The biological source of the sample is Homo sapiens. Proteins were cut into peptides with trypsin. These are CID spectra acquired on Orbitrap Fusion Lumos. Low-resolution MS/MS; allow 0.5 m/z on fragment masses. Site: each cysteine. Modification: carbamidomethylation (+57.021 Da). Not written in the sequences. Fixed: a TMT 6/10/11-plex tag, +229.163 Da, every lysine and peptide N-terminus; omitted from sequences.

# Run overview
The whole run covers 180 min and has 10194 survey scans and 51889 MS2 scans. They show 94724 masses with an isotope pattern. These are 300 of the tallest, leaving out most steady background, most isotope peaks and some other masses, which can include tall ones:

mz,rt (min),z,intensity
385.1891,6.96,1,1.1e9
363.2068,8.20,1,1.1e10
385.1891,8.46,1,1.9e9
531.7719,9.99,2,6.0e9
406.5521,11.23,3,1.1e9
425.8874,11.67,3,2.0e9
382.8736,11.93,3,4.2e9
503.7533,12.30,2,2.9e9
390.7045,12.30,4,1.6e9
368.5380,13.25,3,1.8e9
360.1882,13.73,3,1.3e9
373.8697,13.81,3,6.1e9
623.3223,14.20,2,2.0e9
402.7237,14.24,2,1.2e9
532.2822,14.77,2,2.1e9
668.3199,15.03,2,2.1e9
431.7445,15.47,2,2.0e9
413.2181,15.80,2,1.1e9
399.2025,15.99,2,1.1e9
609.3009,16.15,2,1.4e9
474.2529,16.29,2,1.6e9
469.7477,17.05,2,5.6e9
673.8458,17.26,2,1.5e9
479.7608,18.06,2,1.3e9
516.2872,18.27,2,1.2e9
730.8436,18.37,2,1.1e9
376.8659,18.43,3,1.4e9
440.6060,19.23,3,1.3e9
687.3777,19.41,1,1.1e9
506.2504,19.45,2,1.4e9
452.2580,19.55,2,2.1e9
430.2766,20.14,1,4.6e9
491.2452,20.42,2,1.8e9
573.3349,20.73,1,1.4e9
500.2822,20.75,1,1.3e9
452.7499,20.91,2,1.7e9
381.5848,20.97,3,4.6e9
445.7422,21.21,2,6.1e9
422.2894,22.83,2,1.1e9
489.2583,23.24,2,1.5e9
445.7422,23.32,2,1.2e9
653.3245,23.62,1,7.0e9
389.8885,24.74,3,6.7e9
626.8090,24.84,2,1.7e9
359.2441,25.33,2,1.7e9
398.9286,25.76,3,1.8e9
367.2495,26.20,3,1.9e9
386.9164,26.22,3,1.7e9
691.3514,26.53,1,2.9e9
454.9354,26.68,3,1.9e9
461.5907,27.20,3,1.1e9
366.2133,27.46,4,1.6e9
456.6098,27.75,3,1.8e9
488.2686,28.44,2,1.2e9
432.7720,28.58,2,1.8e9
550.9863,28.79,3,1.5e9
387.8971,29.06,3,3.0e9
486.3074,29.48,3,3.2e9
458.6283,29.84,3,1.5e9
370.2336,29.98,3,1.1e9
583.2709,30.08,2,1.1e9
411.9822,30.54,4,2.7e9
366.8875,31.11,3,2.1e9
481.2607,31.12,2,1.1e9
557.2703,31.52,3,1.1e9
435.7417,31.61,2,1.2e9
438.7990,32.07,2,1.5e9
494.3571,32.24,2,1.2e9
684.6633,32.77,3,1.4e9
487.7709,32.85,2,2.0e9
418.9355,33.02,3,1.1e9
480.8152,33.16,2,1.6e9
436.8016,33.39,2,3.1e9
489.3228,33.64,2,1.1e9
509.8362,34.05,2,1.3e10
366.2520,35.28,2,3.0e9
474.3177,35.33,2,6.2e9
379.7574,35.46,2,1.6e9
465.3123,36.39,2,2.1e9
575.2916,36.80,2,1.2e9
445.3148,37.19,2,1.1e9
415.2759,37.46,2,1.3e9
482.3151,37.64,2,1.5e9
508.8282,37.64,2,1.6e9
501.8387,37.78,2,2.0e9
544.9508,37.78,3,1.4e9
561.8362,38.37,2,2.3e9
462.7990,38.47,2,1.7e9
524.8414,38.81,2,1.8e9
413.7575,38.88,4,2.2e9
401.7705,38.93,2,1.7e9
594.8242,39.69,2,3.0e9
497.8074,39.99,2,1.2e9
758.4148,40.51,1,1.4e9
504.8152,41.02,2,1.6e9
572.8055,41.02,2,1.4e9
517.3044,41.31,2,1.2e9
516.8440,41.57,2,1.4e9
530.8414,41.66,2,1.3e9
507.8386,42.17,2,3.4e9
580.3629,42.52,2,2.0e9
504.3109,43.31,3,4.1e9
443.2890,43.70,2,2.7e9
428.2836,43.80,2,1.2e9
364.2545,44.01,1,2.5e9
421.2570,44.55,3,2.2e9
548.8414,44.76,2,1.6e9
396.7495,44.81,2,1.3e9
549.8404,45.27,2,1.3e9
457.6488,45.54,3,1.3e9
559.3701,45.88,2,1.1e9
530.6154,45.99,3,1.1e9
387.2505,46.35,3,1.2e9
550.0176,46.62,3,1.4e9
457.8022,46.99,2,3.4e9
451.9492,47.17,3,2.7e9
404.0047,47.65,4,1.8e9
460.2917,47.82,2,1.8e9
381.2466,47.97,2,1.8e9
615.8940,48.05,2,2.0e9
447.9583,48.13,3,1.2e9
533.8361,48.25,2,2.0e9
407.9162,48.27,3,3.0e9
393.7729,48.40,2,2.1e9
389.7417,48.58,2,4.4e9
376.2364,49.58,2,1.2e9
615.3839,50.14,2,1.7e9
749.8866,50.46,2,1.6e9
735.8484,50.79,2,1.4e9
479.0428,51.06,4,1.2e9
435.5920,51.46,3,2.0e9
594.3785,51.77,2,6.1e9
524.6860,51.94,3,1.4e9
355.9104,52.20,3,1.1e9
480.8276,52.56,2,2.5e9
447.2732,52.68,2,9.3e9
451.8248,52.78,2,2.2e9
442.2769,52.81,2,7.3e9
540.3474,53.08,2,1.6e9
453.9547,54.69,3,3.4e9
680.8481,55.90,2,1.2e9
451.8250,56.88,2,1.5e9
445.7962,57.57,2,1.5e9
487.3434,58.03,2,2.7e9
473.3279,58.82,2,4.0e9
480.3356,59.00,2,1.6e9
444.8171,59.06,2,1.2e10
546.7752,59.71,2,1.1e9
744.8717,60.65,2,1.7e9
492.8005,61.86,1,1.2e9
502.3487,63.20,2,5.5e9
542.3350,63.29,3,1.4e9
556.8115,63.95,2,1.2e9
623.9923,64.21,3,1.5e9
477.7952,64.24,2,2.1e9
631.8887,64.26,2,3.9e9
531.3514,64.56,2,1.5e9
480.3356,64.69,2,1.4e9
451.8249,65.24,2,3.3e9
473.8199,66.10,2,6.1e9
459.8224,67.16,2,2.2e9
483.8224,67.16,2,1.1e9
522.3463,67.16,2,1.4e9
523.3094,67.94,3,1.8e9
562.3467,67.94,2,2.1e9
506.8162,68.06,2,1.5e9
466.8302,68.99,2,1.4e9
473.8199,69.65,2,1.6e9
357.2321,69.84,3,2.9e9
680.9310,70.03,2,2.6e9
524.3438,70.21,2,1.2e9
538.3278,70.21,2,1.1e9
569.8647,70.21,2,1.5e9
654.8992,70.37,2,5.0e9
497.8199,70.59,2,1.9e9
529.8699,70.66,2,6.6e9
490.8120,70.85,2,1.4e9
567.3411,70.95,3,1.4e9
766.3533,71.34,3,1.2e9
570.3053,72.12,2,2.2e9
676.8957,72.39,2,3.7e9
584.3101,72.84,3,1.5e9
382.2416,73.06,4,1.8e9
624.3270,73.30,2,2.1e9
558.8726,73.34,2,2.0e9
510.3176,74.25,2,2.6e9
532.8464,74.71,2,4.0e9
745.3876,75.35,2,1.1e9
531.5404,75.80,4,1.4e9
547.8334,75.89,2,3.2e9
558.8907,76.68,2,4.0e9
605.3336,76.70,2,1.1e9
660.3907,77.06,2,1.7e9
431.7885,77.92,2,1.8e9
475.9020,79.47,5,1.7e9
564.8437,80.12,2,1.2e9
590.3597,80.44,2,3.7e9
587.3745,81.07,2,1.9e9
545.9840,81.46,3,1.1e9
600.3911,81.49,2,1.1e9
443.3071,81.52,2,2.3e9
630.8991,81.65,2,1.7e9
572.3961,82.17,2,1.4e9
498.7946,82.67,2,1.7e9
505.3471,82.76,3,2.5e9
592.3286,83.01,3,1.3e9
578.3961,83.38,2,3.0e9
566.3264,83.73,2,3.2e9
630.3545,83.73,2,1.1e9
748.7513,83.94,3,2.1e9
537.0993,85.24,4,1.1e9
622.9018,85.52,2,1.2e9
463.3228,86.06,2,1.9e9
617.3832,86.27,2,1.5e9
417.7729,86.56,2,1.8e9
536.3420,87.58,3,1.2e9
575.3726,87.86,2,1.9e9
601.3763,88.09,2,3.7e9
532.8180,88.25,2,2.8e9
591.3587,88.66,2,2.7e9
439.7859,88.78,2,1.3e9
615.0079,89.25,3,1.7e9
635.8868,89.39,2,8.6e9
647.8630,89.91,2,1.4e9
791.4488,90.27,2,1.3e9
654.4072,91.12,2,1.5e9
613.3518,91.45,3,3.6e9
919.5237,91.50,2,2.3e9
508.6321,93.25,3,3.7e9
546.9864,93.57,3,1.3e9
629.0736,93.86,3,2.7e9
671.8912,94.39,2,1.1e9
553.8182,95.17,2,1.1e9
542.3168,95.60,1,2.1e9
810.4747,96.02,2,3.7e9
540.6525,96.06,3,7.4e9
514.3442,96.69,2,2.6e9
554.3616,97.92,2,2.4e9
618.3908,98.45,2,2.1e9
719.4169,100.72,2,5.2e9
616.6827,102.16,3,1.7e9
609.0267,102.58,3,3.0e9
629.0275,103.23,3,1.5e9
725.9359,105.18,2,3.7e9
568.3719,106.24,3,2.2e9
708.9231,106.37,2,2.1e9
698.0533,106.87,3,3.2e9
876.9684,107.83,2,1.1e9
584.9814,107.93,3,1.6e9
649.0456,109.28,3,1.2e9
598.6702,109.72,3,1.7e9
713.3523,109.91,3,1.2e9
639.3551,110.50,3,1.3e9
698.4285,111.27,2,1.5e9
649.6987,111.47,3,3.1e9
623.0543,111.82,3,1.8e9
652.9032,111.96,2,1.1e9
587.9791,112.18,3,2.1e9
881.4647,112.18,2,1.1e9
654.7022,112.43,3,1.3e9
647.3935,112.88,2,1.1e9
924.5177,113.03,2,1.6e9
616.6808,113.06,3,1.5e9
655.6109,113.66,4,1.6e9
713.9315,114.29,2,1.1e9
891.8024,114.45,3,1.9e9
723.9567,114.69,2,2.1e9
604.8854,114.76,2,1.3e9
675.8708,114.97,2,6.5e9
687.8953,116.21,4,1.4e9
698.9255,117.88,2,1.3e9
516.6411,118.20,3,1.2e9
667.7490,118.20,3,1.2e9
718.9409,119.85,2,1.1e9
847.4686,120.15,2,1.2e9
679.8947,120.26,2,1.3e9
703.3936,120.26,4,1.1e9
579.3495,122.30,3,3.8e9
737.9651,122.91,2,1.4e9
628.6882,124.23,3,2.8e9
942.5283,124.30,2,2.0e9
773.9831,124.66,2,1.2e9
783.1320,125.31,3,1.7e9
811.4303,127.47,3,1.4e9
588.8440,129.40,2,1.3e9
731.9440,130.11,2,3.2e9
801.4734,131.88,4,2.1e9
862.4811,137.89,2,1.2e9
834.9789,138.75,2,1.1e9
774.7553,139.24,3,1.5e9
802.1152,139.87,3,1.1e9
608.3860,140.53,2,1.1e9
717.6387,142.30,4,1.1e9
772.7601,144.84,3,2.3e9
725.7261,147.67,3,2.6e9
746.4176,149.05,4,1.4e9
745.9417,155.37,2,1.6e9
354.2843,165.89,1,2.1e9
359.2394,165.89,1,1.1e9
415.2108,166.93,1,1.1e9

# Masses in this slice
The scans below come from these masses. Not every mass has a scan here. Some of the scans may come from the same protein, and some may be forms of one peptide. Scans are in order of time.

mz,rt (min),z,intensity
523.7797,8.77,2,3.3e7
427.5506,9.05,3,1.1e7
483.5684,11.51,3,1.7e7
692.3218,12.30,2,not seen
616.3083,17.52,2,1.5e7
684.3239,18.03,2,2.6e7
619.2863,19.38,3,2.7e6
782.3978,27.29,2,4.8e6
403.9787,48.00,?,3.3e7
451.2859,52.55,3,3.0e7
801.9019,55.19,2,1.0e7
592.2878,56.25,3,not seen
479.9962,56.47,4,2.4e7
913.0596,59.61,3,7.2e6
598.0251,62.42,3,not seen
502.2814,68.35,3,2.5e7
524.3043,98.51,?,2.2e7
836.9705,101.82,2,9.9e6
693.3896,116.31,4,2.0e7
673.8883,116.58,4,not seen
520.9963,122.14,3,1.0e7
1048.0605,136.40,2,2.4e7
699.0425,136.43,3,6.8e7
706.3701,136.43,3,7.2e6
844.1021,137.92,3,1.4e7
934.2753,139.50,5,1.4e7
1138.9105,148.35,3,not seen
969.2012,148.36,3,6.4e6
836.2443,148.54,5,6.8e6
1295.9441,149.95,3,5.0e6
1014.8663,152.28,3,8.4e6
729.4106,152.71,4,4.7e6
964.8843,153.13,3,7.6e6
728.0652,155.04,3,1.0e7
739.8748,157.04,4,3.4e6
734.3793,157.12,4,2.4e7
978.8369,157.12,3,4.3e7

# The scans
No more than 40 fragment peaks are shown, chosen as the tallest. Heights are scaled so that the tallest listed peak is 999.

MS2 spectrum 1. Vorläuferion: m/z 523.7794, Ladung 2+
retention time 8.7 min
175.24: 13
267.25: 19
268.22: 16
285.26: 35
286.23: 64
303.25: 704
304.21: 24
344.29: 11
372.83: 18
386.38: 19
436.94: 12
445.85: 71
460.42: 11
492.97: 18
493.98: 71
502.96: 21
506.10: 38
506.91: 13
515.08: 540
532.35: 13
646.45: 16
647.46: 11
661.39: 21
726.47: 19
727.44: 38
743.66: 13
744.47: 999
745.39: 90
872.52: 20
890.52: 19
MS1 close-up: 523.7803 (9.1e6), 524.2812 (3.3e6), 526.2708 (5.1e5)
Fragment assignments:
y1 175.24
y2 303.25
y6 661.39
b5 744.47
b6 872.52
y2-H2O 285.26
y2-NH3 286.23
b5-H2O 726.47
b5-NH3 727.44
precursor-H2O++ 515.08
b5 M+1 745.39
Peptide: REGGDQR
Confidence in the match: fairly high
Alternatives: -
Source protein: Glutaminase kidney isoform, mitochondrial (GLS, O94925)

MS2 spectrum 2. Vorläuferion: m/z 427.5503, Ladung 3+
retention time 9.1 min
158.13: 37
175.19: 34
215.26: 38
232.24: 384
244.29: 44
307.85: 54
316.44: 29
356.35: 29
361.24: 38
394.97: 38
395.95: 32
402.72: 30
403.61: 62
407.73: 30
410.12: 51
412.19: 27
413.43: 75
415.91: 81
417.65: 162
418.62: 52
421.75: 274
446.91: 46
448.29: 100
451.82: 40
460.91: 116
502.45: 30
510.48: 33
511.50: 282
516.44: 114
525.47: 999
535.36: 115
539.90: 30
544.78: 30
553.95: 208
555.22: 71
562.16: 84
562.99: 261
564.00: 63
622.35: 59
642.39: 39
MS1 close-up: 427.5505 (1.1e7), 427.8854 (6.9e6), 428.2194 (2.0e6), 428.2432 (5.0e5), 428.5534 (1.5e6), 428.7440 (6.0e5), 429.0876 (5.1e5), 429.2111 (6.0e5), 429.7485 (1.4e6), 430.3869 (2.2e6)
Fragment assignments:
y1 175.19
y2 232.24
y3 361.24
y4 448.29
y5 535.36
y6 622.35
b6++ 417.65
b7++ 460.91
b8++ 525.47
b9++ 553.95
b4-NH3 642.39
b8-H2O++ 516.44
precursor-H2O+++ 421.75
Peptide: REGSSSSEGR
Confidence in the match: high
Alternatives: -
Source protein: Splicing factor, arginine/serine-rich 19 (SCAF1, Q9H7N4)

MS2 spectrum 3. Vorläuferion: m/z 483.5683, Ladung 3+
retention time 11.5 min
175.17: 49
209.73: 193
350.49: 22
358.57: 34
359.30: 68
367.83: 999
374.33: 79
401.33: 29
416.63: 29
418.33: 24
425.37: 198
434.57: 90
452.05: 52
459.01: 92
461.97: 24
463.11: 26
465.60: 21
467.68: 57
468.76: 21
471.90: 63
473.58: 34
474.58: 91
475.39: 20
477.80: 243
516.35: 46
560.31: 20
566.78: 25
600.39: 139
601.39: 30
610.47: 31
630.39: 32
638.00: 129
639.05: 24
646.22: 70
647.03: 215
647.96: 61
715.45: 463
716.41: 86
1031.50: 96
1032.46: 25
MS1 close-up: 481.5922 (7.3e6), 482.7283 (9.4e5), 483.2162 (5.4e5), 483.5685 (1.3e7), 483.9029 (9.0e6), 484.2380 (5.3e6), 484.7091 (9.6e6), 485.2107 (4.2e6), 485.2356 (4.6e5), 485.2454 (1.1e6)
Fragment assignments:
y1 175.17
y3 418.33
y3++ 209.73
y6++ 367.83
y7++ 425.37
y10++ 566.78
b2 374.33
b4 600.39
b5 715.45
b7++ 459.01
b8 1031.50
b10++ 638.00
y3-NH3 401.33
y5-NH3 630.39
precursor-H2O+++ 477.80
b4 M+1 601.39
b5 M+1 716.41
b8 M+1 1032.46
Peptide: SGPEDSNDSRR
Confidence in the match: high
Alternatives: -
Source protein: Dedicator of cytokinesis protein 6 (DOCK6, Q96HP0)

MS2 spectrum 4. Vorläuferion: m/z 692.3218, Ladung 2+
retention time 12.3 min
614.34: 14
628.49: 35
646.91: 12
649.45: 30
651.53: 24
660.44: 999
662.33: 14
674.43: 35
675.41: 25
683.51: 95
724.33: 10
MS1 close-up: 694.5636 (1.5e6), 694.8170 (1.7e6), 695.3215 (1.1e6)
Fragment assignments:
b4 660.44
precursor-H2O++ 683.51
Peptide: TEAESNSNM(ox)R
Confidence in the match: low
Alternatives: -
Source protein: Pericentriolar material 1 protein (PCM1, Q15154), if the peptide is right

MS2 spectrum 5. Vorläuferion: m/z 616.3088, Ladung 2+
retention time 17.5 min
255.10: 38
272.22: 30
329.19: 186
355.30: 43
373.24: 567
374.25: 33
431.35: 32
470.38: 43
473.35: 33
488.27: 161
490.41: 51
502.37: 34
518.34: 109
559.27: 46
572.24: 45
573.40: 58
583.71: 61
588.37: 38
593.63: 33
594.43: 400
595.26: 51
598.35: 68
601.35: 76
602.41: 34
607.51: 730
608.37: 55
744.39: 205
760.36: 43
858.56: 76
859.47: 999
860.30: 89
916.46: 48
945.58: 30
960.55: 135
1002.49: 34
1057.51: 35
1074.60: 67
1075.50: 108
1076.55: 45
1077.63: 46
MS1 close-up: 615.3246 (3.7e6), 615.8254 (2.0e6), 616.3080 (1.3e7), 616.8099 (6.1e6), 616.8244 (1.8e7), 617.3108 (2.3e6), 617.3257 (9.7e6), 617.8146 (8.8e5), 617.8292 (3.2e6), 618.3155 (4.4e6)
Fragment assignments:
y2 272.22
y3 373.24
y4 488.27
y8 858.56
y9 945.58
y9++ 473.35
b2 374.25
b3 431.35
b4 518.34
b6 744.39
b7 859.47
b8 960.55
b9 1057.51
y2-NH3 255.10
y3-H2O 355.30
y4-H2O 470.38
a4 490.41
precursor-H2O++ 607.51
b7 M+1 860.30
Peptide: GSGSPEDTPR
Confidence in the match: high
Alternatives: -
Source protein: Dedicator of cytokinesis protein 6 (DOCK6, Q96HP0)

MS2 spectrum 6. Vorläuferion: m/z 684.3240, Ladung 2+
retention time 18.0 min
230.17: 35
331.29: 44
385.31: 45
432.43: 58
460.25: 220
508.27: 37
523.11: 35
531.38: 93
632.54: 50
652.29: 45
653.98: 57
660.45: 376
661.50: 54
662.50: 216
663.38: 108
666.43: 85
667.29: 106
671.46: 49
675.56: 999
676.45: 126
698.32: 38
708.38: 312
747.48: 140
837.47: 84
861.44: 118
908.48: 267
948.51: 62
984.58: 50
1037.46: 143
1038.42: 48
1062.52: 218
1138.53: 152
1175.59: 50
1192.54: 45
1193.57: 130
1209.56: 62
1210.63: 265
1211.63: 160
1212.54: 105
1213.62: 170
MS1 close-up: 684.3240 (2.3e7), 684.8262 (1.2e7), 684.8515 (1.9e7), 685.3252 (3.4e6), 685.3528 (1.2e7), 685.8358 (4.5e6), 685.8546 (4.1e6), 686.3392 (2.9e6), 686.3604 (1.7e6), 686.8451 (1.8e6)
Fragment assignments:
y6 708.38
y7 837.47
y8 908.48
y9 1037.46
b1 331.29
b2 460.25
b3 531.38
b4 660.45
b5 747.48
b6 861.44
b7 948.51
b8 1062.52
b9 1193.57
b9-H2O 1175.59
a2 432.43
a4 632.54
precursor-H2O++ 675.56
b4 M+1 661.50
y9 M+1 1038.42
Peptide: TEAESNSNMR
Confidence in the match: high
Alternatives: -
Source protein: Pericentriolar material 1 protein (PCM1, Q15154)

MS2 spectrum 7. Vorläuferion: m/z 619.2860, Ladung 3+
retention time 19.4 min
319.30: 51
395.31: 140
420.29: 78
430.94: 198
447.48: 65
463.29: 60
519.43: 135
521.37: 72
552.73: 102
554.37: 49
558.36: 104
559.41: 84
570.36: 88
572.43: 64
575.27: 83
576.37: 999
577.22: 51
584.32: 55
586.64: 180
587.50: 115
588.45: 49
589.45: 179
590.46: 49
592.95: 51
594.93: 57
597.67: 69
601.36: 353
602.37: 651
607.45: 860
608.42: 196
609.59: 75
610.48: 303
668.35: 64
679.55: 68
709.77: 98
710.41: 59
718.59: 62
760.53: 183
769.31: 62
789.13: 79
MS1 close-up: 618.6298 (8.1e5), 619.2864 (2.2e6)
Fragment assignments:
y3 319.30
y4 420.29
y5 521.37
y6 608.42
y7 679.55
b6++ 395.31
b7++ 430.94
b10++ 589.45
b4-H2O 572.43
b14-H2O++ 760.53
y6 M+1 609.59
Peptide: GDTSQAADDSASTTGSR
Confidence in the match: fairly high
Alternatives: -
Source protein: Zinc finger and BTB domain-containing protein 1 (ZBTB1, Q9Y2K1)

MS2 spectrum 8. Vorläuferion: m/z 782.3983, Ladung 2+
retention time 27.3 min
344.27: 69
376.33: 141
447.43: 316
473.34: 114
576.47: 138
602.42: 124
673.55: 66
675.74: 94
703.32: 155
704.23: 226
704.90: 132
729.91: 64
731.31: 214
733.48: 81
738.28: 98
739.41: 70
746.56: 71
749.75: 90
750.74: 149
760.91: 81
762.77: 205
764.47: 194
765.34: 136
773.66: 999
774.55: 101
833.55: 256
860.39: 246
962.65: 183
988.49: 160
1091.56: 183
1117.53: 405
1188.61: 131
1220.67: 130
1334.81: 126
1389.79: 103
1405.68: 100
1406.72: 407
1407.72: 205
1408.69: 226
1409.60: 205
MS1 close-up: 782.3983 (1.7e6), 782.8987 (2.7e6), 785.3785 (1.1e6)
Fragment assignments:
y1 376.33
y2 447.43
y3 576.47
y5 833.55
y6 962.65
y7 1091.56
y8 1220.67
b1 344.27
b2 473.34
b3 602.42
b4 731.31
b5 860.39
b6 988.49
b7 1117.53
b8 1188.61
precursor-H2O++ 773.66
Peptide: NEEEEQEAK
Confidence in the match: high
Alternatives: -
Source protein: Phosphatase and actin regulator 2 (PHACTR2, O75167)

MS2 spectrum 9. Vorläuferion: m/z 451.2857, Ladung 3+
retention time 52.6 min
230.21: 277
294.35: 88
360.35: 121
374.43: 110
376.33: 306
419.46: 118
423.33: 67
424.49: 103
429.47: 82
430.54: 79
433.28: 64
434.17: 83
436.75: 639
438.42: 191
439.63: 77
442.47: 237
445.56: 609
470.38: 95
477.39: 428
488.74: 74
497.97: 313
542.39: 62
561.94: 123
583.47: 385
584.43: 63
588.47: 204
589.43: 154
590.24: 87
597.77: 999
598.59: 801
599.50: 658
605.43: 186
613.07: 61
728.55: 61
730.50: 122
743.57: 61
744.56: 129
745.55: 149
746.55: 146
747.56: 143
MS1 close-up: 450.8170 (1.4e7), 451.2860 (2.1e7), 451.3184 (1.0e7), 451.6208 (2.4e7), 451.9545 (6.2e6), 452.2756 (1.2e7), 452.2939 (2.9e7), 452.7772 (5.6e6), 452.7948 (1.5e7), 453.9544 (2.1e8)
Fragment assignments:
y1 376.33
y2 477.39
y3 605.43
y5++ 433.28
b4++ 374.43
b5++ 438.42
b6++ 488.74
y3-NH3 588.47
y5-H2O++ 424.49
b2-NH3 470.38
b3-NH3 583.47
b5-H2O++ 429.47
precursor-H2O+++ 445.56
b3-NH3 M+1 584.43
Peptide: RTLFQTK
Confidence in the match: high
Alternatives: -
Source protein: CTP synthase 1 (CTPS1, P17812)

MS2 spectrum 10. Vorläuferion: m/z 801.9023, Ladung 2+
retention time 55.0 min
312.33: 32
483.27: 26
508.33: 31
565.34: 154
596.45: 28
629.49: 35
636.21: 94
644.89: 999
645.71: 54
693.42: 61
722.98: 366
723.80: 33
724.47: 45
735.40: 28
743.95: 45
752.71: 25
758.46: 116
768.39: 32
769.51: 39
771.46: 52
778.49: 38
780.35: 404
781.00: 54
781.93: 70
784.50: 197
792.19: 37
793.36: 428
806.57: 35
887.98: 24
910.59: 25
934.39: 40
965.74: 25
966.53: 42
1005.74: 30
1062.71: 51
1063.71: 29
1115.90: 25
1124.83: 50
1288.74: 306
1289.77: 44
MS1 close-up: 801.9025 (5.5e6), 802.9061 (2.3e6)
Fragment assignments: none made
Peptide: no reliable match

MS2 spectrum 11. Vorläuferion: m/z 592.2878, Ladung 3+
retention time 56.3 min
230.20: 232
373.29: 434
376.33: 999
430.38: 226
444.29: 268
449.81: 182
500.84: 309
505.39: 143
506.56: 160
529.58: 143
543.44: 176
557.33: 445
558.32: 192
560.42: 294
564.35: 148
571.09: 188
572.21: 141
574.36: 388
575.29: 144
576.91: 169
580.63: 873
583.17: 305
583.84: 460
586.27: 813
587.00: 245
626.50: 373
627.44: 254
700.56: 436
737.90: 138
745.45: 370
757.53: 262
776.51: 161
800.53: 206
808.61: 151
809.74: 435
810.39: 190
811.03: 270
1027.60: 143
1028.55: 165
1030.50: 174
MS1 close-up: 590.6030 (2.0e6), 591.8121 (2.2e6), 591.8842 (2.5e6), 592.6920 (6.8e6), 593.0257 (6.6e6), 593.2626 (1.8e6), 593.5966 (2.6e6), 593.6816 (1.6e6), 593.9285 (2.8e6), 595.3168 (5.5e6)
Fragment assignments:
y6 745.45
y6++ 373.29
y7++ 430.38
b7 1030.50
b8++ 564.35
b11++ 757.53
b6-H2O++ 449.81
a3 557.33
precursor-H2O+++ 586.27
Peptide: EEPDSENPCLISR
Confidence in the match: fairly high
Alternatives: -
Source protein: E3 ubiquitin-protein ligase UBR1 (UBR1, Q8IWV7)

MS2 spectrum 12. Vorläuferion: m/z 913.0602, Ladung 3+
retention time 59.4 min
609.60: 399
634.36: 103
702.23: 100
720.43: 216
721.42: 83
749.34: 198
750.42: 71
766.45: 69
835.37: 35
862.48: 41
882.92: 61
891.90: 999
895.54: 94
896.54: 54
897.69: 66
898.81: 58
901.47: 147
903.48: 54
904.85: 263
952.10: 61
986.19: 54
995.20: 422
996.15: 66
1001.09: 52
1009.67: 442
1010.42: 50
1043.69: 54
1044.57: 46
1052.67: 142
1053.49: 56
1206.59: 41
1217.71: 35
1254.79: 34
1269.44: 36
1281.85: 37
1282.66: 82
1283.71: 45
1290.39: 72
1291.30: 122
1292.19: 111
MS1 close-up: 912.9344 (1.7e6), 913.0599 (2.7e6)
Fragment assignments:
y7 720.43
y8 835.37
y15++ 766.45
y19++ 995.20
y20++ 1052.67
b4 634.36
b5 749.34
b6 862.48
b9 1206.59
b16++ 952.10
b17++ 1009.67
y7 M+1 721.42
b5 M+1 750.42
Peptide: GTMDDISQEEGSSQGEDSVSGSQR + a sodium ion in place of a proton (+21.982 Da) (site open)
Confidence in the match: low
Alternatives: -
Source protein: Structural maintenance of chromosomes protein 1A (SMC1A, Q14683), if the peptide is right

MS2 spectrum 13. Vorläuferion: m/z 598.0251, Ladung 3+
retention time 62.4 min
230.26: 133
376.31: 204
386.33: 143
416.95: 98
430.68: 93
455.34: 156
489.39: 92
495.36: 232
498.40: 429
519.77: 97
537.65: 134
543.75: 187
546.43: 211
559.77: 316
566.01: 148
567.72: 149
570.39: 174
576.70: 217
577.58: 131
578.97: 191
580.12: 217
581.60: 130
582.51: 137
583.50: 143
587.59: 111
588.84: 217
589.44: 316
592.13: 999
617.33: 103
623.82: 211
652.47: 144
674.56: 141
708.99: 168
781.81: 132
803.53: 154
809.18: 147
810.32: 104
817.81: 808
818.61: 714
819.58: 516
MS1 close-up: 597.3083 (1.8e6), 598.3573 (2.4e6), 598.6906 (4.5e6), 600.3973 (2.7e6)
Fragment assignments:
y1 376.31
y2 489.39
y3 546.43
y4 674.56
y5 803.53
b1 587.59
b4++ 495.36
b5++ 559.77
b6++ 623.82
b7++ 652.47
b8++ 708.99
precursor-H2O+++ 592.13
Peptide: KCLEEQGLK
Confidence in the match: high
Alternatives: -
Source protein: CTP synthase 1 (CTPS1, P17812)

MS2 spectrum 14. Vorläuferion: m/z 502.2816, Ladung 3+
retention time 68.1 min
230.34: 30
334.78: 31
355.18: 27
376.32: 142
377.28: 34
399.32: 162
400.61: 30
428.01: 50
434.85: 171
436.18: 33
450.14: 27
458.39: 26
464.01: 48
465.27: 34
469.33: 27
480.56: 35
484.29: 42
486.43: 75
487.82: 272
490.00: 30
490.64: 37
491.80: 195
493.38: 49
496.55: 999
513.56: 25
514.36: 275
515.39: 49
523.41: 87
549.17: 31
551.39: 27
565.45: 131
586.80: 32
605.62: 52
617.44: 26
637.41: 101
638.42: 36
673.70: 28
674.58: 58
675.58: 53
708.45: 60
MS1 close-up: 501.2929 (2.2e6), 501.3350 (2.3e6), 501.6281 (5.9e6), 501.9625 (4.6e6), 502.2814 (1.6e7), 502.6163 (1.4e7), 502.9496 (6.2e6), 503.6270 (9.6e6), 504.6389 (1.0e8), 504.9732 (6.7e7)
Fragment assignments:
y1 376.32
y2 523.41
y3 637.41
y4 708.45
b2 514.36
b4++ 334.78
b5++ 399.32
b6++ 434.85
b7++ 491.80
b8++ 565.45
a2 486.43
b2 M+1 515.39
y3 M+1 638.42
Peptide: FHPGEANFK
Confidence in the match: high
Alternatives: -
Source protein: Zinc fingers and homeoboxes protein 2 (ZHX2, Q9Y6X8)

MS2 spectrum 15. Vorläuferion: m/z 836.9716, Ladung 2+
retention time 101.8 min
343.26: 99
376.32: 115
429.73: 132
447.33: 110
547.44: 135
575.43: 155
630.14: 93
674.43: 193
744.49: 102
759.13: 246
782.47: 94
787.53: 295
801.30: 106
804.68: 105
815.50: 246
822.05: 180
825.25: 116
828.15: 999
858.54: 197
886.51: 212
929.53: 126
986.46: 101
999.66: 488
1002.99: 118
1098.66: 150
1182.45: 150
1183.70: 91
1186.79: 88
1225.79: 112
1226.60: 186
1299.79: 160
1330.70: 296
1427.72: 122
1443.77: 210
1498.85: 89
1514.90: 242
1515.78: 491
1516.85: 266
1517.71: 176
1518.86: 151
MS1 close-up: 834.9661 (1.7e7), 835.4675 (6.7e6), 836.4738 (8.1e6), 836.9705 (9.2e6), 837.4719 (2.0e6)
Fragment assignments:
y7 744.49
y8 815.50
y9 886.51
y10 999.66
y11 1098.66
b2 447.33
b3 575.43
b4 674.43
b5 787.53
b6 858.54
b7 929.53
b8 986.46
b10 1186.79
b11 1299.79
b12 1427.72
b13 1498.85
a3 547.44
precursor-H2O++ 828.15
Peptide: GCQVLAAGSILQAR
Confidence in the match: high
Alternatives: -
Source protein: Serine/threonine-protein kinase MRCK gamma (CDC42BPG, Q6DT37)

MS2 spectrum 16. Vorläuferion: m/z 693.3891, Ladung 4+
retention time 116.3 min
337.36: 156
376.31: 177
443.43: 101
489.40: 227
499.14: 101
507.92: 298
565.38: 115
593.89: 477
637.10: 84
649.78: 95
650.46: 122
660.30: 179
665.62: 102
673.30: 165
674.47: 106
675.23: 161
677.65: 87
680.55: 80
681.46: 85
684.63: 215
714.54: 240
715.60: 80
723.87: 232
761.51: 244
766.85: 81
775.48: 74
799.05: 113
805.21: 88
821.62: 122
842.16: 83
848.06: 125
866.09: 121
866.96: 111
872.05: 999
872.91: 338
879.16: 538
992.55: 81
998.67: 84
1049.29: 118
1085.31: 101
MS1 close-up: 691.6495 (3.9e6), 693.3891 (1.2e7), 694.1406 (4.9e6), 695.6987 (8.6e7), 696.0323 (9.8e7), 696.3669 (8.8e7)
Fragment assignments: none made
Peptide: no reliable match

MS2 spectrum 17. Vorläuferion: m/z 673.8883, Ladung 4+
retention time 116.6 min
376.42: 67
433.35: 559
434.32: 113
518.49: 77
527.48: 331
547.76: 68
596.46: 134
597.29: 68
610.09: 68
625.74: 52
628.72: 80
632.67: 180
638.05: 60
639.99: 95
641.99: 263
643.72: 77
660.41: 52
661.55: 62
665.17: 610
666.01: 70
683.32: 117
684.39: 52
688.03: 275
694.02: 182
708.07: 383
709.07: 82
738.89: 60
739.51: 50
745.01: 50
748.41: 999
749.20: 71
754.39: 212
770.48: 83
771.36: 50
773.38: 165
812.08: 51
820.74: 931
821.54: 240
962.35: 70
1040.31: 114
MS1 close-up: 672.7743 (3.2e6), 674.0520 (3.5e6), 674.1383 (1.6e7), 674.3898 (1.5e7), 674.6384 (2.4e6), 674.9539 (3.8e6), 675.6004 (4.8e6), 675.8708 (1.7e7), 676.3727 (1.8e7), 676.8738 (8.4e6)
Fragment assignments:
y1 376.42
y2 433.35
y3 596.46
y4 683.32
y5 770.48
y7++ 527.48
y9++ 639.99
b10++ 643.72
b11++ 708.07
b13++ 820.74
b15++ 962.35
b15+++ 641.99
b18+++ 754.39
b17-H2O++ 1040.31
b19+++ or b5-NH3 773.38
y2 M+1 434.32
y3 M+1 597.29
y4 M+1 684.39
y5 M+1 771.36
Peptide: HLRPGGILVLEPQPWSSYGK
Confidence in the match: fairly high
Alternatives: -
Source protein: 7SK snRNA methylphosphate capping enzyme (MEPCE, Q7L2J0)

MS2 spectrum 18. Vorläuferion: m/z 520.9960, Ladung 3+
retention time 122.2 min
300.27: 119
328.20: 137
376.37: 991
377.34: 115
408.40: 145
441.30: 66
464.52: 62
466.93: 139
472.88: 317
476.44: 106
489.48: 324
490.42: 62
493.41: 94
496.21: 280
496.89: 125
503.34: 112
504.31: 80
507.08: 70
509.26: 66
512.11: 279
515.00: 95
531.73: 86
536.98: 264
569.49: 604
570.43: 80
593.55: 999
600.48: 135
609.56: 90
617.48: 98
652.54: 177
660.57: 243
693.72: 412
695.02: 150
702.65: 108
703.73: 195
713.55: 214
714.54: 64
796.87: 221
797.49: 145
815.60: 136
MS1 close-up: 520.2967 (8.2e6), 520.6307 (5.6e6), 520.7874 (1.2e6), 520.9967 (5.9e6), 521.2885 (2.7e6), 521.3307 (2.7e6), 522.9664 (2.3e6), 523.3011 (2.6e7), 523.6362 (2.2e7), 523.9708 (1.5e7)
Fragment assignments:
y1 376.37
y2 489.48
y3 617.48
y6++ 512.11
b4 652.54
b5 815.60
b5++ 408.40
b6++ 472.88
b7++ 536.98
b8++ 593.55
y3-NH3 600.48
y1 M+1 377.34
y2 M+1 490.42
Peptide: IPVLYEQLK
Confidence in the match: high
Alternatives: -
Source protein: Telomerase protein component 1 (TEP1, Q99973)

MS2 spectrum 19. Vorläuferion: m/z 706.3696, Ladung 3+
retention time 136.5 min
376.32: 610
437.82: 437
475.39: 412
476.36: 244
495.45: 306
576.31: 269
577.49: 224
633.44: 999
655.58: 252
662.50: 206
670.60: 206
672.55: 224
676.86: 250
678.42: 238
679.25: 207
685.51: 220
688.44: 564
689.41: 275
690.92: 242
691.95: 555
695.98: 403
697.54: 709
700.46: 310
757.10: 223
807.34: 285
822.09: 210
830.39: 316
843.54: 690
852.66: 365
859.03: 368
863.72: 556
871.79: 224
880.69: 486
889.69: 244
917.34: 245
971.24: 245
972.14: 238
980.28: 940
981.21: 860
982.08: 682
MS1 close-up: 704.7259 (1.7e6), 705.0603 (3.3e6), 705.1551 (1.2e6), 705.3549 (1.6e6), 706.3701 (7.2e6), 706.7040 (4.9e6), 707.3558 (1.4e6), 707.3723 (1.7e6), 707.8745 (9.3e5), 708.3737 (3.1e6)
Fragment assignments:
y1 376.32
y2 475.39
y3 576.31
y5 852.66
y6++ 495.45
y11++ 830.39
y12++ 880.69
b8++ 633.44
b11++ 822.09
y4-NH3 672.55
b12++ or y12-H2O++ 871.79
precursor-H2O+++ 700.46
Peptide: QTVFYMEDYLTVK with a sodium ion in place of a proton (+21.982 Da); the site is not settled
Confidence in the match: fairly high
Alternatives: -
Source protein: Protein arginine N-methyltransferase 1 (PRMT1, Q99873)

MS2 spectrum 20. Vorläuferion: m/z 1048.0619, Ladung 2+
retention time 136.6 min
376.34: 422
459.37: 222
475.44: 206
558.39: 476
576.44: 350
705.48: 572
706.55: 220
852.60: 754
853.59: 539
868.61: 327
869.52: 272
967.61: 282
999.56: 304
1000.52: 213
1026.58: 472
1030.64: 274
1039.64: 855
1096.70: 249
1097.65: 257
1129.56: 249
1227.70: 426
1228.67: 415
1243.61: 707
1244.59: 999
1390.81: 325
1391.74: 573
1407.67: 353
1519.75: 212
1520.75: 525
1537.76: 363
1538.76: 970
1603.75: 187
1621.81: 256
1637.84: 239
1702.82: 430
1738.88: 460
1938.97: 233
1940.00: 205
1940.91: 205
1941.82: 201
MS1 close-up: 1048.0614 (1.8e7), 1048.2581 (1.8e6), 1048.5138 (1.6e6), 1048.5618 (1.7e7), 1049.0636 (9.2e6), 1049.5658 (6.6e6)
Compared with scan 19, the neutral mass is about 21.98 Da lighter. Recurring here: scan 19's y1, y2, y3 and y5.
Fragment assignments:
y1 376.34
y2 475.44
y3 576.44
y5 852.60
y6 967.61
y7 1096.70
y8 1227.70
y9 1390.81
y10 1537.76
b2 459.37
b3 558.39
b4 705.48
b5 868.61
b6 999.56
b8 1243.61
b10 1519.75
y10-NH3 1520.75
b11-NH3 1603.75
b12-NH3 1702.82
b4 M+1 706.55
b6 M+1 1000.52
y8 M+1 1228.67
Peptide: QTVFYMEDYLTVK
Confidence in the match: high
Alternatives: -
Source protein: Protein arginine N-methyltransferase 1 (PRMT1, Q99873)

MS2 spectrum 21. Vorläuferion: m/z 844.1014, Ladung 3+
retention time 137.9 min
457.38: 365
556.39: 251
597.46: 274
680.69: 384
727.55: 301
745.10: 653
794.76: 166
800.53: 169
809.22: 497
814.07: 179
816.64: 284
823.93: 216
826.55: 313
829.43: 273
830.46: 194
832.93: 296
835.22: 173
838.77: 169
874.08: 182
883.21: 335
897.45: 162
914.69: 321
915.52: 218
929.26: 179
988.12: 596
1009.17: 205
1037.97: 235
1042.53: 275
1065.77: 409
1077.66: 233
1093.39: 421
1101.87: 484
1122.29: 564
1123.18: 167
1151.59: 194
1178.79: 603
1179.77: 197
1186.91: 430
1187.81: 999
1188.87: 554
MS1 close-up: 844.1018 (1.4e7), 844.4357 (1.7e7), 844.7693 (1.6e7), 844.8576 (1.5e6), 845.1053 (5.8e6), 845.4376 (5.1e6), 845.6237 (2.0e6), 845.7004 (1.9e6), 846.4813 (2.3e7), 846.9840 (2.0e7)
Fragment assignments:
y10 1077.66
y13++ 745.10
y17++ 988.12
y18++ 1037.97
y19++ 1101.87
b2 457.38
b3 556.39
b7 1042.53
b8++ 597.46
b10++ 727.55
b11++ 809.22
b16++ 1009.17
b17++ 1065.77
b18++ 1122.29
b19++ 1178.79
y8-NH3 826.55
y9 or b14-H2O++ 914.69
Peptide: VQVPNCDEIFYAGTGNLLLR plus a sodium ion in place of a proton (+21.982 Da), site not determined
Confidence in the match: low
Alternatives: -
Source protein: Coatomer subunit alpha (COPA, P53621), if the peptide is right

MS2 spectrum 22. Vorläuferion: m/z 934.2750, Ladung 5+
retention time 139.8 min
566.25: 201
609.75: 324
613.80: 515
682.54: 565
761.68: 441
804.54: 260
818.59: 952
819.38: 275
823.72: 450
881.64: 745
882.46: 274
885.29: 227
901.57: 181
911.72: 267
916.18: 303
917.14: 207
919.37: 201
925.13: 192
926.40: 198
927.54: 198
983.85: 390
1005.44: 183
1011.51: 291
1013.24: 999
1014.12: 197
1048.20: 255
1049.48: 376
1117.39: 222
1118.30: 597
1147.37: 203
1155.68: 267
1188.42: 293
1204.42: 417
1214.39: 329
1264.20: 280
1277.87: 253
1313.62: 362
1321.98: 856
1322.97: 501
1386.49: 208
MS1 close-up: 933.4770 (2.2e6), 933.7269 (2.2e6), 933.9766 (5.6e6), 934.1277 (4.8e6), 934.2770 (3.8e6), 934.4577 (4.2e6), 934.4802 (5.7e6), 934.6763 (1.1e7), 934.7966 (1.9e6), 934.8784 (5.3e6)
Fragment assignments:
y10++ 682.54
y12++ 804.54
y16++ 983.85
y19++ 1188.42
y22++ 1321.98
y23++ 1386.49
y25+++ 1011.51
y26+++ 1049.48
y28+++ 1117.39
b9++ 609.75
b12++ 761.68
b13++ 818.59
b16++ 1013.24
b20++ 1204.42
b21++ 1277.87
y21-H2O++ 1264.20
y22+++ or b6-H2O 881.64
y14++ or y6-H2O 911.72
Peptide: RLQSGQFGDVGFNPYEPAVDFFSGDVMIHPVTNRPADK via the M+1 peak
Confidence in the match: medium
Alternatives: RLQSGQFGDVGFN(deam)PYEPAVDFFSGDVMIHPVTNRPADK, very low
Source protein: Ribosome biogenesis protein BOP1 (BOP1, Q14137), if the peptide is right

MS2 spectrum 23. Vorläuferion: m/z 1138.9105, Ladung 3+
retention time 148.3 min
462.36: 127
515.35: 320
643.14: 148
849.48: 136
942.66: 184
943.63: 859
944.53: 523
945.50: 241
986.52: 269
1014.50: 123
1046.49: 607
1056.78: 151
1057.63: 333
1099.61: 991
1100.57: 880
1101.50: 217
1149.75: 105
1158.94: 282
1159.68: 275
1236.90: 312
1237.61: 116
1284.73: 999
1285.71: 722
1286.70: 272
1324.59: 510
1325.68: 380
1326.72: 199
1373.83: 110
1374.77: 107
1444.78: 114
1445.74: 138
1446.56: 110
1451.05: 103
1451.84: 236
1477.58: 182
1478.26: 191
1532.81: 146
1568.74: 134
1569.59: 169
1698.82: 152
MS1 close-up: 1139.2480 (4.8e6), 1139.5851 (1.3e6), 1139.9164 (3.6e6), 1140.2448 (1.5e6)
Fragment assignments:
y4 462.36
y9 943.63
y10 1056.78
y12 1284.73
y12++ 643.14
y13 1444.78
y19++ 1046.49
y21++ 1158.94
y25++ 1373.83
y27++ 1451.05
b3 515.35
b8 986.52
b9 1099.61
b11 1324.59
b14++ 849.48
b16++ 942.66
b21++ 1236.90
b26++ 1477.58
y21-H2O++ 1149.75
y9 M+1 944.53
y12 M+1 1285.71
b11 M+1 1325.68
Peptide: EGVPGADMLPQPYLDASCPMLPTALVSLSR
Confidence in the match: fairly high
Alternatives: -
Source protein: Probable E3 ubiquitin-protein ligase IRF2BPL (IRF2BPL, Q9H1B7)

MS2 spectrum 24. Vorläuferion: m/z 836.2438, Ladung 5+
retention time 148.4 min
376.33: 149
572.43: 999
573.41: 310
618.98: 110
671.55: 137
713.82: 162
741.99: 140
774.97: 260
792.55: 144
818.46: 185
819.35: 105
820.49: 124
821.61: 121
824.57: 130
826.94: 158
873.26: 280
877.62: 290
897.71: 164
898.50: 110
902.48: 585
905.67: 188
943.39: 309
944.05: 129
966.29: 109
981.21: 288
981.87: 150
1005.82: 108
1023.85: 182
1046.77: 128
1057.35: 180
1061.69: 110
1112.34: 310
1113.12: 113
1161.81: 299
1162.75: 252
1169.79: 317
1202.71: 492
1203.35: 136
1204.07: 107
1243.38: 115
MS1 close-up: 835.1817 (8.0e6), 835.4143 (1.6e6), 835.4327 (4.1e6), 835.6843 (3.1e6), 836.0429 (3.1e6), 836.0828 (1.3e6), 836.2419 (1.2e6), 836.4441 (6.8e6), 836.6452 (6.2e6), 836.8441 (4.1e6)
Fragment assignments:
y1 376.33
y3 572.43
y4 671.55
y6 897.71
y9++ 618.98
b18++ 1046.77
b19++ 1112.34
b20++ 1161.81
b21++ 1243.38
y3 M+1 573.41
Peptide: YPLFASGSDDGSVIVCHGMVYNDLLQNPLLVPVK via the M+1 peak
Confidence in the match: fairly high
Alternatives: -
Source protein: Ribosome biogenesis protein BOP1 (BOP1, Q14137)

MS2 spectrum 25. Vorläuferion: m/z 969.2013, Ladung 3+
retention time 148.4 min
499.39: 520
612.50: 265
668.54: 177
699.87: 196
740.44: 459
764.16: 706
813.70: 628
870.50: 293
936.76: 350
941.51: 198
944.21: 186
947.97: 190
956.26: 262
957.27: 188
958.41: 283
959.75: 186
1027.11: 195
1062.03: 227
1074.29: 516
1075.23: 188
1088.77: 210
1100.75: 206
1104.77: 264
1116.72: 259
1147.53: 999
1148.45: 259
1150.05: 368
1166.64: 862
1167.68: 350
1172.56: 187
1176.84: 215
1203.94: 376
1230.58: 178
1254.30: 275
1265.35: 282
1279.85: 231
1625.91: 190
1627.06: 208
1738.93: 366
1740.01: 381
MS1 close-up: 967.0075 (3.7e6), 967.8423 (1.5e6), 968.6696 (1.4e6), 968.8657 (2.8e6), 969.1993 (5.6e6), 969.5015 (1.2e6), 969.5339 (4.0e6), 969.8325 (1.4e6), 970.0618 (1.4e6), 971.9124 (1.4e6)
Fragment assignments: none made
Peptide: none found

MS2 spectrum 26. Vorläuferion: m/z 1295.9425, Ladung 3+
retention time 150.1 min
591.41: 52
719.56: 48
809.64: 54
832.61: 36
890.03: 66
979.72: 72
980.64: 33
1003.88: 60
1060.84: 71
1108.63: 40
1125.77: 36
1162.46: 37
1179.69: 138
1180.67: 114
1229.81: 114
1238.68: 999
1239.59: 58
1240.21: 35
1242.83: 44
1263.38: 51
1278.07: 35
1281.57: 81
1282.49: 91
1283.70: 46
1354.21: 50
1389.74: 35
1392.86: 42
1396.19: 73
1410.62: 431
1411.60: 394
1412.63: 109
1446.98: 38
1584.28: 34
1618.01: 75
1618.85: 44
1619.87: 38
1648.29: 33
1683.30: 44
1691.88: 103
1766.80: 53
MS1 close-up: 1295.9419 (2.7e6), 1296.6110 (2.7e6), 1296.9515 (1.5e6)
Fragment assignments:
y3 591.41
y4 719.56
y5 832.61
y6 979.72
y7 1108.63
y8 1179.69
y12 1618.01
y12++ 809.64
y17++ 1125.77
y19++ 1238.68
y21++ 1396.19
y22++ 1446.98
b9 1281.57
b10 1410.62
b21++ 1354.21
b22++ 1389.74
b25++ 1584.28
b26++ 1648.29
b27++ 1691.88
y19-H2O++ 1229.81
y6 M+1 980.64
y8 M+1 1180.67
b10 M+1 1411.60
y12 M+1 1618.85
Peptide: GFSDEDNTWEPEEN(deam)LDCPDLIAEFLQSQK
Confidence in the match: low
Alternatives: -
Source protein: Chromobox protein homolog 1 (CBX1, P83916), if the peptide is right

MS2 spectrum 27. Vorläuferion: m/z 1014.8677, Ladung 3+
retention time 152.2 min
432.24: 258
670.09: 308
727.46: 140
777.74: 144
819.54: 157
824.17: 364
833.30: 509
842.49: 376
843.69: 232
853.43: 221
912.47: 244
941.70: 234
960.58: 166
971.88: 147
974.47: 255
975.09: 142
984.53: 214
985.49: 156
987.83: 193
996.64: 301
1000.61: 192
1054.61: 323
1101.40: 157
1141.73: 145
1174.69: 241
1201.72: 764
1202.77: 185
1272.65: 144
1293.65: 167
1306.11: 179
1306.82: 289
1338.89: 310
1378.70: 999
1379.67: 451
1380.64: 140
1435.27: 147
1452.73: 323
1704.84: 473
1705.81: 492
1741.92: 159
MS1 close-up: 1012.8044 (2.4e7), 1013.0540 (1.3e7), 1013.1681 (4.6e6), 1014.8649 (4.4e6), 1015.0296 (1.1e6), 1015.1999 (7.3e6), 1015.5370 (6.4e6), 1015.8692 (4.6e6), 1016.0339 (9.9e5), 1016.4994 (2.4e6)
Fragment assignments:
y4 432.24
y10 996.64
y13 1378.70
y16 1704.84
y20++ 1101.40
y24++ 1293.65
b5 727.46
b6 842.49
b7 941.70
b8 1054.61
b9 1201.72
b10 1338.89
b10++ 670.09
b13++ 833.30
b15++ 974.47
b22++ 1306.11
y17-H2O++ 912.47
b13-H2O++ 824.17
b6 M+1 843.69
b9 M+1 1202.77
y13 M+1 1379.67
y16 M+1 1705.81
Peptide: DLGVLDVIFHPTQPWVFSSGADGTVR
Confidence in the match: fairly high
Alternatives: -
Source protein: Ribosome biogenesis protein BOP1 (BOP1, Q14137)

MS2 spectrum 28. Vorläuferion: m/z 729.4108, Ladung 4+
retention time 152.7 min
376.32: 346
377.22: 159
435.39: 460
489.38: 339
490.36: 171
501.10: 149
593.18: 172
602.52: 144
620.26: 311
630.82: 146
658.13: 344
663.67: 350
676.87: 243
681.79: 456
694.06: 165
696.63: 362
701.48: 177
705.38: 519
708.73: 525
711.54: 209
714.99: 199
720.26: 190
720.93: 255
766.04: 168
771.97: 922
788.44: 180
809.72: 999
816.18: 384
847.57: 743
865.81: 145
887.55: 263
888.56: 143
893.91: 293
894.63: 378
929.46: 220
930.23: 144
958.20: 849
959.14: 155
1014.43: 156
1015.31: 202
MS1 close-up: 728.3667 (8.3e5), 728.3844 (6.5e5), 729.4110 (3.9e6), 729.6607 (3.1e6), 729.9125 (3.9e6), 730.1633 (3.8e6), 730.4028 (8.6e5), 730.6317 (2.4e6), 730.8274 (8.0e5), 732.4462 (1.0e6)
Fragment assignments:
y1 376.32
y2 489.38
y3 602.52
y13++ 816.18
y14++ 865.81
y16+++ 620.26
y17++ 958.20
y18++ 1014.43
y18+++ 676.87
b5 788.44
b6 887.55
b15++ or y15++ 893.91
b16++ or y16++ 929.46
b6 M+1 888.56
Peptide: DDQVTVIGAGVTLHEALAAAELLK with a sodium ion in place of a proton (+21.982 Da) (unlocalised)
Confidence in the match: fairly high
Alternatives: -
Source protein: Transketolase (TKT, P29401)

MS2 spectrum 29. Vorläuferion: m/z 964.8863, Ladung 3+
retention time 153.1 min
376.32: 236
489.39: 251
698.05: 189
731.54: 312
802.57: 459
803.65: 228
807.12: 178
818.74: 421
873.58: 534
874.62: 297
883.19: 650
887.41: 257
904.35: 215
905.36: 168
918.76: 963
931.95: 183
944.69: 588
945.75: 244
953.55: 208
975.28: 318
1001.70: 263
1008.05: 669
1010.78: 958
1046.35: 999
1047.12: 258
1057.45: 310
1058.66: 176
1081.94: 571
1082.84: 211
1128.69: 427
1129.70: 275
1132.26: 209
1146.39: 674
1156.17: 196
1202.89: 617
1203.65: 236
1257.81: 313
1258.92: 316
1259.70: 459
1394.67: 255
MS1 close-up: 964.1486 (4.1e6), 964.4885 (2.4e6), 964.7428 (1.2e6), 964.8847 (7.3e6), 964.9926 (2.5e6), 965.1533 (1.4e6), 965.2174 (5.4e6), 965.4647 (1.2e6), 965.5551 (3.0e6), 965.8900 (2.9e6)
Against scan 28, this peptide measures about 21.98 Da lighter. The peaks in common include scan 28's b6, y1 and y2.
Fragment assignments:
y1 376.32
y2 489.39
y4 731.54
y5 802.57
y6 873.58
y7 944.69
y10 1257.81
y11 1394.67
y11++ 698.05
b6 887.41
b14++ 818.74
b17++ 975.28
b18++ 1010.78
b19++ 1046.35
b20++ 1081.94
b21++ 1146.39
b22++ 1202.89
b18-H2O++ 1001.70
y15++ or b15++ 883.19
y16++ or b16++ 918.76
b8 or y8 1057.45
y9 or b9 1128.69
y5 M+1 803.65
y6 M+1 874.62
y7 M+1 945.75
Peptide: DDQVTVIGAGVTLHEALAAAELLK
Confidence in the match: high
Alternatives: -
Source protein: Transketolase (TKT, P29401)

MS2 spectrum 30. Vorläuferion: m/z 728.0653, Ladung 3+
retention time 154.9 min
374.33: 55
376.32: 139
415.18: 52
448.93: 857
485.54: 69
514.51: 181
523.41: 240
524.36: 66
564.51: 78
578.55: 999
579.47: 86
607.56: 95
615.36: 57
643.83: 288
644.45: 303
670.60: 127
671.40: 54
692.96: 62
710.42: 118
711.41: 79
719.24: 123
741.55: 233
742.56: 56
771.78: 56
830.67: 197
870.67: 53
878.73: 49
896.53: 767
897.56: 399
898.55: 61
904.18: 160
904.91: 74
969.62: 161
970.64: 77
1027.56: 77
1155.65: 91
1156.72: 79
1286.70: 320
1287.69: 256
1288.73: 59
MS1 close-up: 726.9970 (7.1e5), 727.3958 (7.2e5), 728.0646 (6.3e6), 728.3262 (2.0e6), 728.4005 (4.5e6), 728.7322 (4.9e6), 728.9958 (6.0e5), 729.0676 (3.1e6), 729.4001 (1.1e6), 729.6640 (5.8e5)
Fragment assignments:
y1 376.32
y2 523.41
y3 670.60
y5 896.53
y5++ 448.93
y6 1027.56
y6++ 514.51
y7++ 607.56
b5 741.55
b7 969.62
b7++ 485.54
b8 1155.65
b8++ 578.55
b9 1286.70
b9++ 643.83
b12++ 830.67
b13++ 904.18
y2 M+1 524.36
b5 M+1 742.56
y5 M+1 897.56
b7 M+1 970.64
b8 M+1 1156.72
b9 M+1 1287.69
Peptide: EAVVLPMWMPEFFK
Confidence in the match: high
Alternatives: -
Source protein: Katanin p60 ATPase-containing subunit A1 (KATNA1, O75449)

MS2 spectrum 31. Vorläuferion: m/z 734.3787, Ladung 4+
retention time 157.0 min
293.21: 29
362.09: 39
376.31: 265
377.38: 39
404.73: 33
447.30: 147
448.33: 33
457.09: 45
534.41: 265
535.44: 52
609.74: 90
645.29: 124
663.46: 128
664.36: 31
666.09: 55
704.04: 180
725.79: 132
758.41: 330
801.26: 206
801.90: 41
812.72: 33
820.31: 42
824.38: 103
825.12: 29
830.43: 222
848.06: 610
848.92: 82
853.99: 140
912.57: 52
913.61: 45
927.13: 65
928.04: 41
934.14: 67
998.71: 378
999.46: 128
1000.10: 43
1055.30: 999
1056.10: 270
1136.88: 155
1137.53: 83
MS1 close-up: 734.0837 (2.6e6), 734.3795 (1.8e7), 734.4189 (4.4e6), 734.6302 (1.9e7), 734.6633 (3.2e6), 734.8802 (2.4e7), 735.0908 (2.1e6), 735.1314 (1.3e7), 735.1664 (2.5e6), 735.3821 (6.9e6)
Fragment assignments:
y1 376.31
y2 447.30
y3 534.41
y4 663.46
b14++ 934.14
b15++ 998.71
b16++ 1055.30
b17++ 1136.88
y3 M+1 535.44
y4 M+1 664.36
Peptide: FVIPDFMSFTSHIDELYESAK
Confidence in the match: high
Alternatives: -
Source protein: Glutaminase kidney isoform, mitochondrial (GLS, O94925)

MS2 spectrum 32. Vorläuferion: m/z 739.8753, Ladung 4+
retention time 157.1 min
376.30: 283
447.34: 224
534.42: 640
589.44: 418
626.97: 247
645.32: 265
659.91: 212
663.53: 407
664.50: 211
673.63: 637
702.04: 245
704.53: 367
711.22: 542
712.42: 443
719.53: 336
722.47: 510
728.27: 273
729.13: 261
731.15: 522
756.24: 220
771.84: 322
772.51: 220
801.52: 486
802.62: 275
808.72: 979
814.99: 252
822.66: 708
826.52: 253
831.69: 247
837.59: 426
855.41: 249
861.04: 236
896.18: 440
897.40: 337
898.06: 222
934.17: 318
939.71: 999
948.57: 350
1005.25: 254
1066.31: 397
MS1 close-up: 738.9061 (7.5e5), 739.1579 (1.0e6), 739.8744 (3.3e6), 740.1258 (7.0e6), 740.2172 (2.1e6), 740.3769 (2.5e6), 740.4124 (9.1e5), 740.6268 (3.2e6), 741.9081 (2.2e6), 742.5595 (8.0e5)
Relative to scan 31, this peptide measures about 21.99 Da heavier. Shared peaks include that scan's y1, y2, y3 and y4. Moved by the same mass, divided by the ion's charge: scan 31's b16++ to 1066.31.
Fragment assignments:
y1 376.30
y2 447.34
y3 534.42
y4 663.53
y5 826.52
y9++ 659.91
y10++ 728.27
y11++ 771.84
y12++ 822.66
y13++ 896.18
y14+++ 626.97
y15++ 1005.25
y20+++ 861.04
b3 589.44
b5 801.52
b6 948.57
b16++ 1066.31
y16+++ or y10-H2O++ 719.53
y14++ or y6 939.71
y4 M+1 664.50
b5 M+1 802.62
Peptide: FVIPDFMSFTSHIDELYESAK + a sodium ion in place of a proton (+21.982 Da) (site open)
Confidence in the match: fairly high
Alternatives: -
Source protein: Glutaminase kidney isoform, mitochondrial (GLS, O94925)

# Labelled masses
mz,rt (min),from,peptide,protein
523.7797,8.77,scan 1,REGGDQR,GLS
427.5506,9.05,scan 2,REGSSSSEGR,SCAF1
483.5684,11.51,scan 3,SGPEDSNDSRR,DOCK6
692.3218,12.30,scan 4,TEAESNSNM(ox)R (uncertain),"PCM1, if the peptide is right"
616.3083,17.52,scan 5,GSGSPEDTPR,DOCK6
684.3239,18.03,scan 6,TEAESNSNMR,PCM1
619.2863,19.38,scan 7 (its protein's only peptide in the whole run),GDTSQAADDSASTTGSR,ZBTB1 (rests on one peptide)
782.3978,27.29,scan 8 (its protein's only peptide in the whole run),NEEEEQEAK,PHACTR2 (rests on one peptide)
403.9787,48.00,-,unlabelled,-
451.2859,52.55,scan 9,RTLFQTK,CTPS1
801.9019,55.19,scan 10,unlabelled,-
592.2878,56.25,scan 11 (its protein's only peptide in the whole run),EEPDSENPCLISR,UBR1 (rests on one peptide)
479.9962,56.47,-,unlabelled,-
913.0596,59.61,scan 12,GTMDDISQEEGSSQGEDSVSGSQR with a sodium ion in place of a proton (+21.982 Da); the site is not settled (only a guess),"SMC1A, if the peptide is right"
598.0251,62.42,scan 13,KCLEEQGLK,CTPS1
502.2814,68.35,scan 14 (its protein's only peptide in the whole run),FHPGEANFK,ZHX2 (rests on one peptide)
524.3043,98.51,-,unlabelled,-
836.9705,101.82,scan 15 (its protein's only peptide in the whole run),GCQVLAAGSILQAR,CDC42BPG (rests on one peptide)
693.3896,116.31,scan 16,unlabelled,-
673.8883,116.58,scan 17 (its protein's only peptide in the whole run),HLRPGGILVLEPQPWSSYGK,MEPCE (rests on one peptide)
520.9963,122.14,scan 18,IPVLYEQLK,TEP1
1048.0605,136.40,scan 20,QTVFYMEDYLTVK,PRMT1
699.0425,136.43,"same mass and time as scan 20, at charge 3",QTVFYMEDYLTVK,PRMT1
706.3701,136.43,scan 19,"QTVFYMEDYLTVK plus a sodium ion in place of a proton (+21.982 Da), site not determined",PRMT1
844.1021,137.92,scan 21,"VQVPNCDEIFYAGTGNLLLR plus a sodium ion in place of a proton (+21.982 Da), site not determined (only a guess)","COPA, if the peptide is right"
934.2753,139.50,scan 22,RLQSGQFGDVGFNPYEPAVDFFSGDVMIHPVTNRPADK via the M+1 peak (uncertain),"BOP1, if the peptide is right"
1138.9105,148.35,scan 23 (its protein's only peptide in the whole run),EGVPGADMLPQPYLDASCPMLPTALVSLSR,IRF2BPL (rests on one peptide)
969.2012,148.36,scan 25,unlabelled,-
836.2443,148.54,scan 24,YPLFASGSDDGSVIVCHGMVYNDLLQNPLLVPVK via the M+1 peak,BOP1
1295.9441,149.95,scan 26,GFSDEDNTWEPEEN(deam)LDCPDLIAEFLQSQK (only a guess),"CBX1, if the peptide is right"
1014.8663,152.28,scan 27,DLGVLDVIFHPTQPWVFSSGADGTVR,BOP1
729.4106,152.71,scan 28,"DDQVTVIGAGVTLHEALAAAELLK plus a sodium ion in place of a proton (+21.982 Da), site not determined",TKT
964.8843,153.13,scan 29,DDQVTVIGAGVTLHEALAAAELLK,TKT
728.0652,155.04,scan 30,EAVVLPMWMPEFFK,KATNA1
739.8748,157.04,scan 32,FVIPDFMSFTSHIDELYESAK + a sodium ion in place of a proton (+21.982 Da) (site open),GLS
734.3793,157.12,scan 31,FVIPDFMSFTSHIDELYESAK,GLS
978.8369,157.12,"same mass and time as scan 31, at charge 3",FVIPDFMSFTSHIDELYESAK,GLS

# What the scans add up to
- Scans 1, 31 and 32: 2 peptides of Glutaminase kidney isoform, mitochondrial (GLS, O94925). These scans cover residues 219-239 and 544-550 of its 669 residues.
- Scans 3 and 5: 2 peptides of Dedicator of cytokinesis protein 6 (DOCK6, Q96HP0). These scans cover residues 164-184 of its 2047 residues.
- Scans 9 and 13: 2 peptides of CTP synthase 1 (CTPS1, P17812). These scans cover residues 454-460 and 490-498 of its 591 residues.
- Scans 24 and 27: 2 peptides of Ribosome biogenesis protein BOP1 (BOP1, Q14137). These scans cover residues 675-708 and 718-743 of its 746 residues. Scan 22 may belong here too.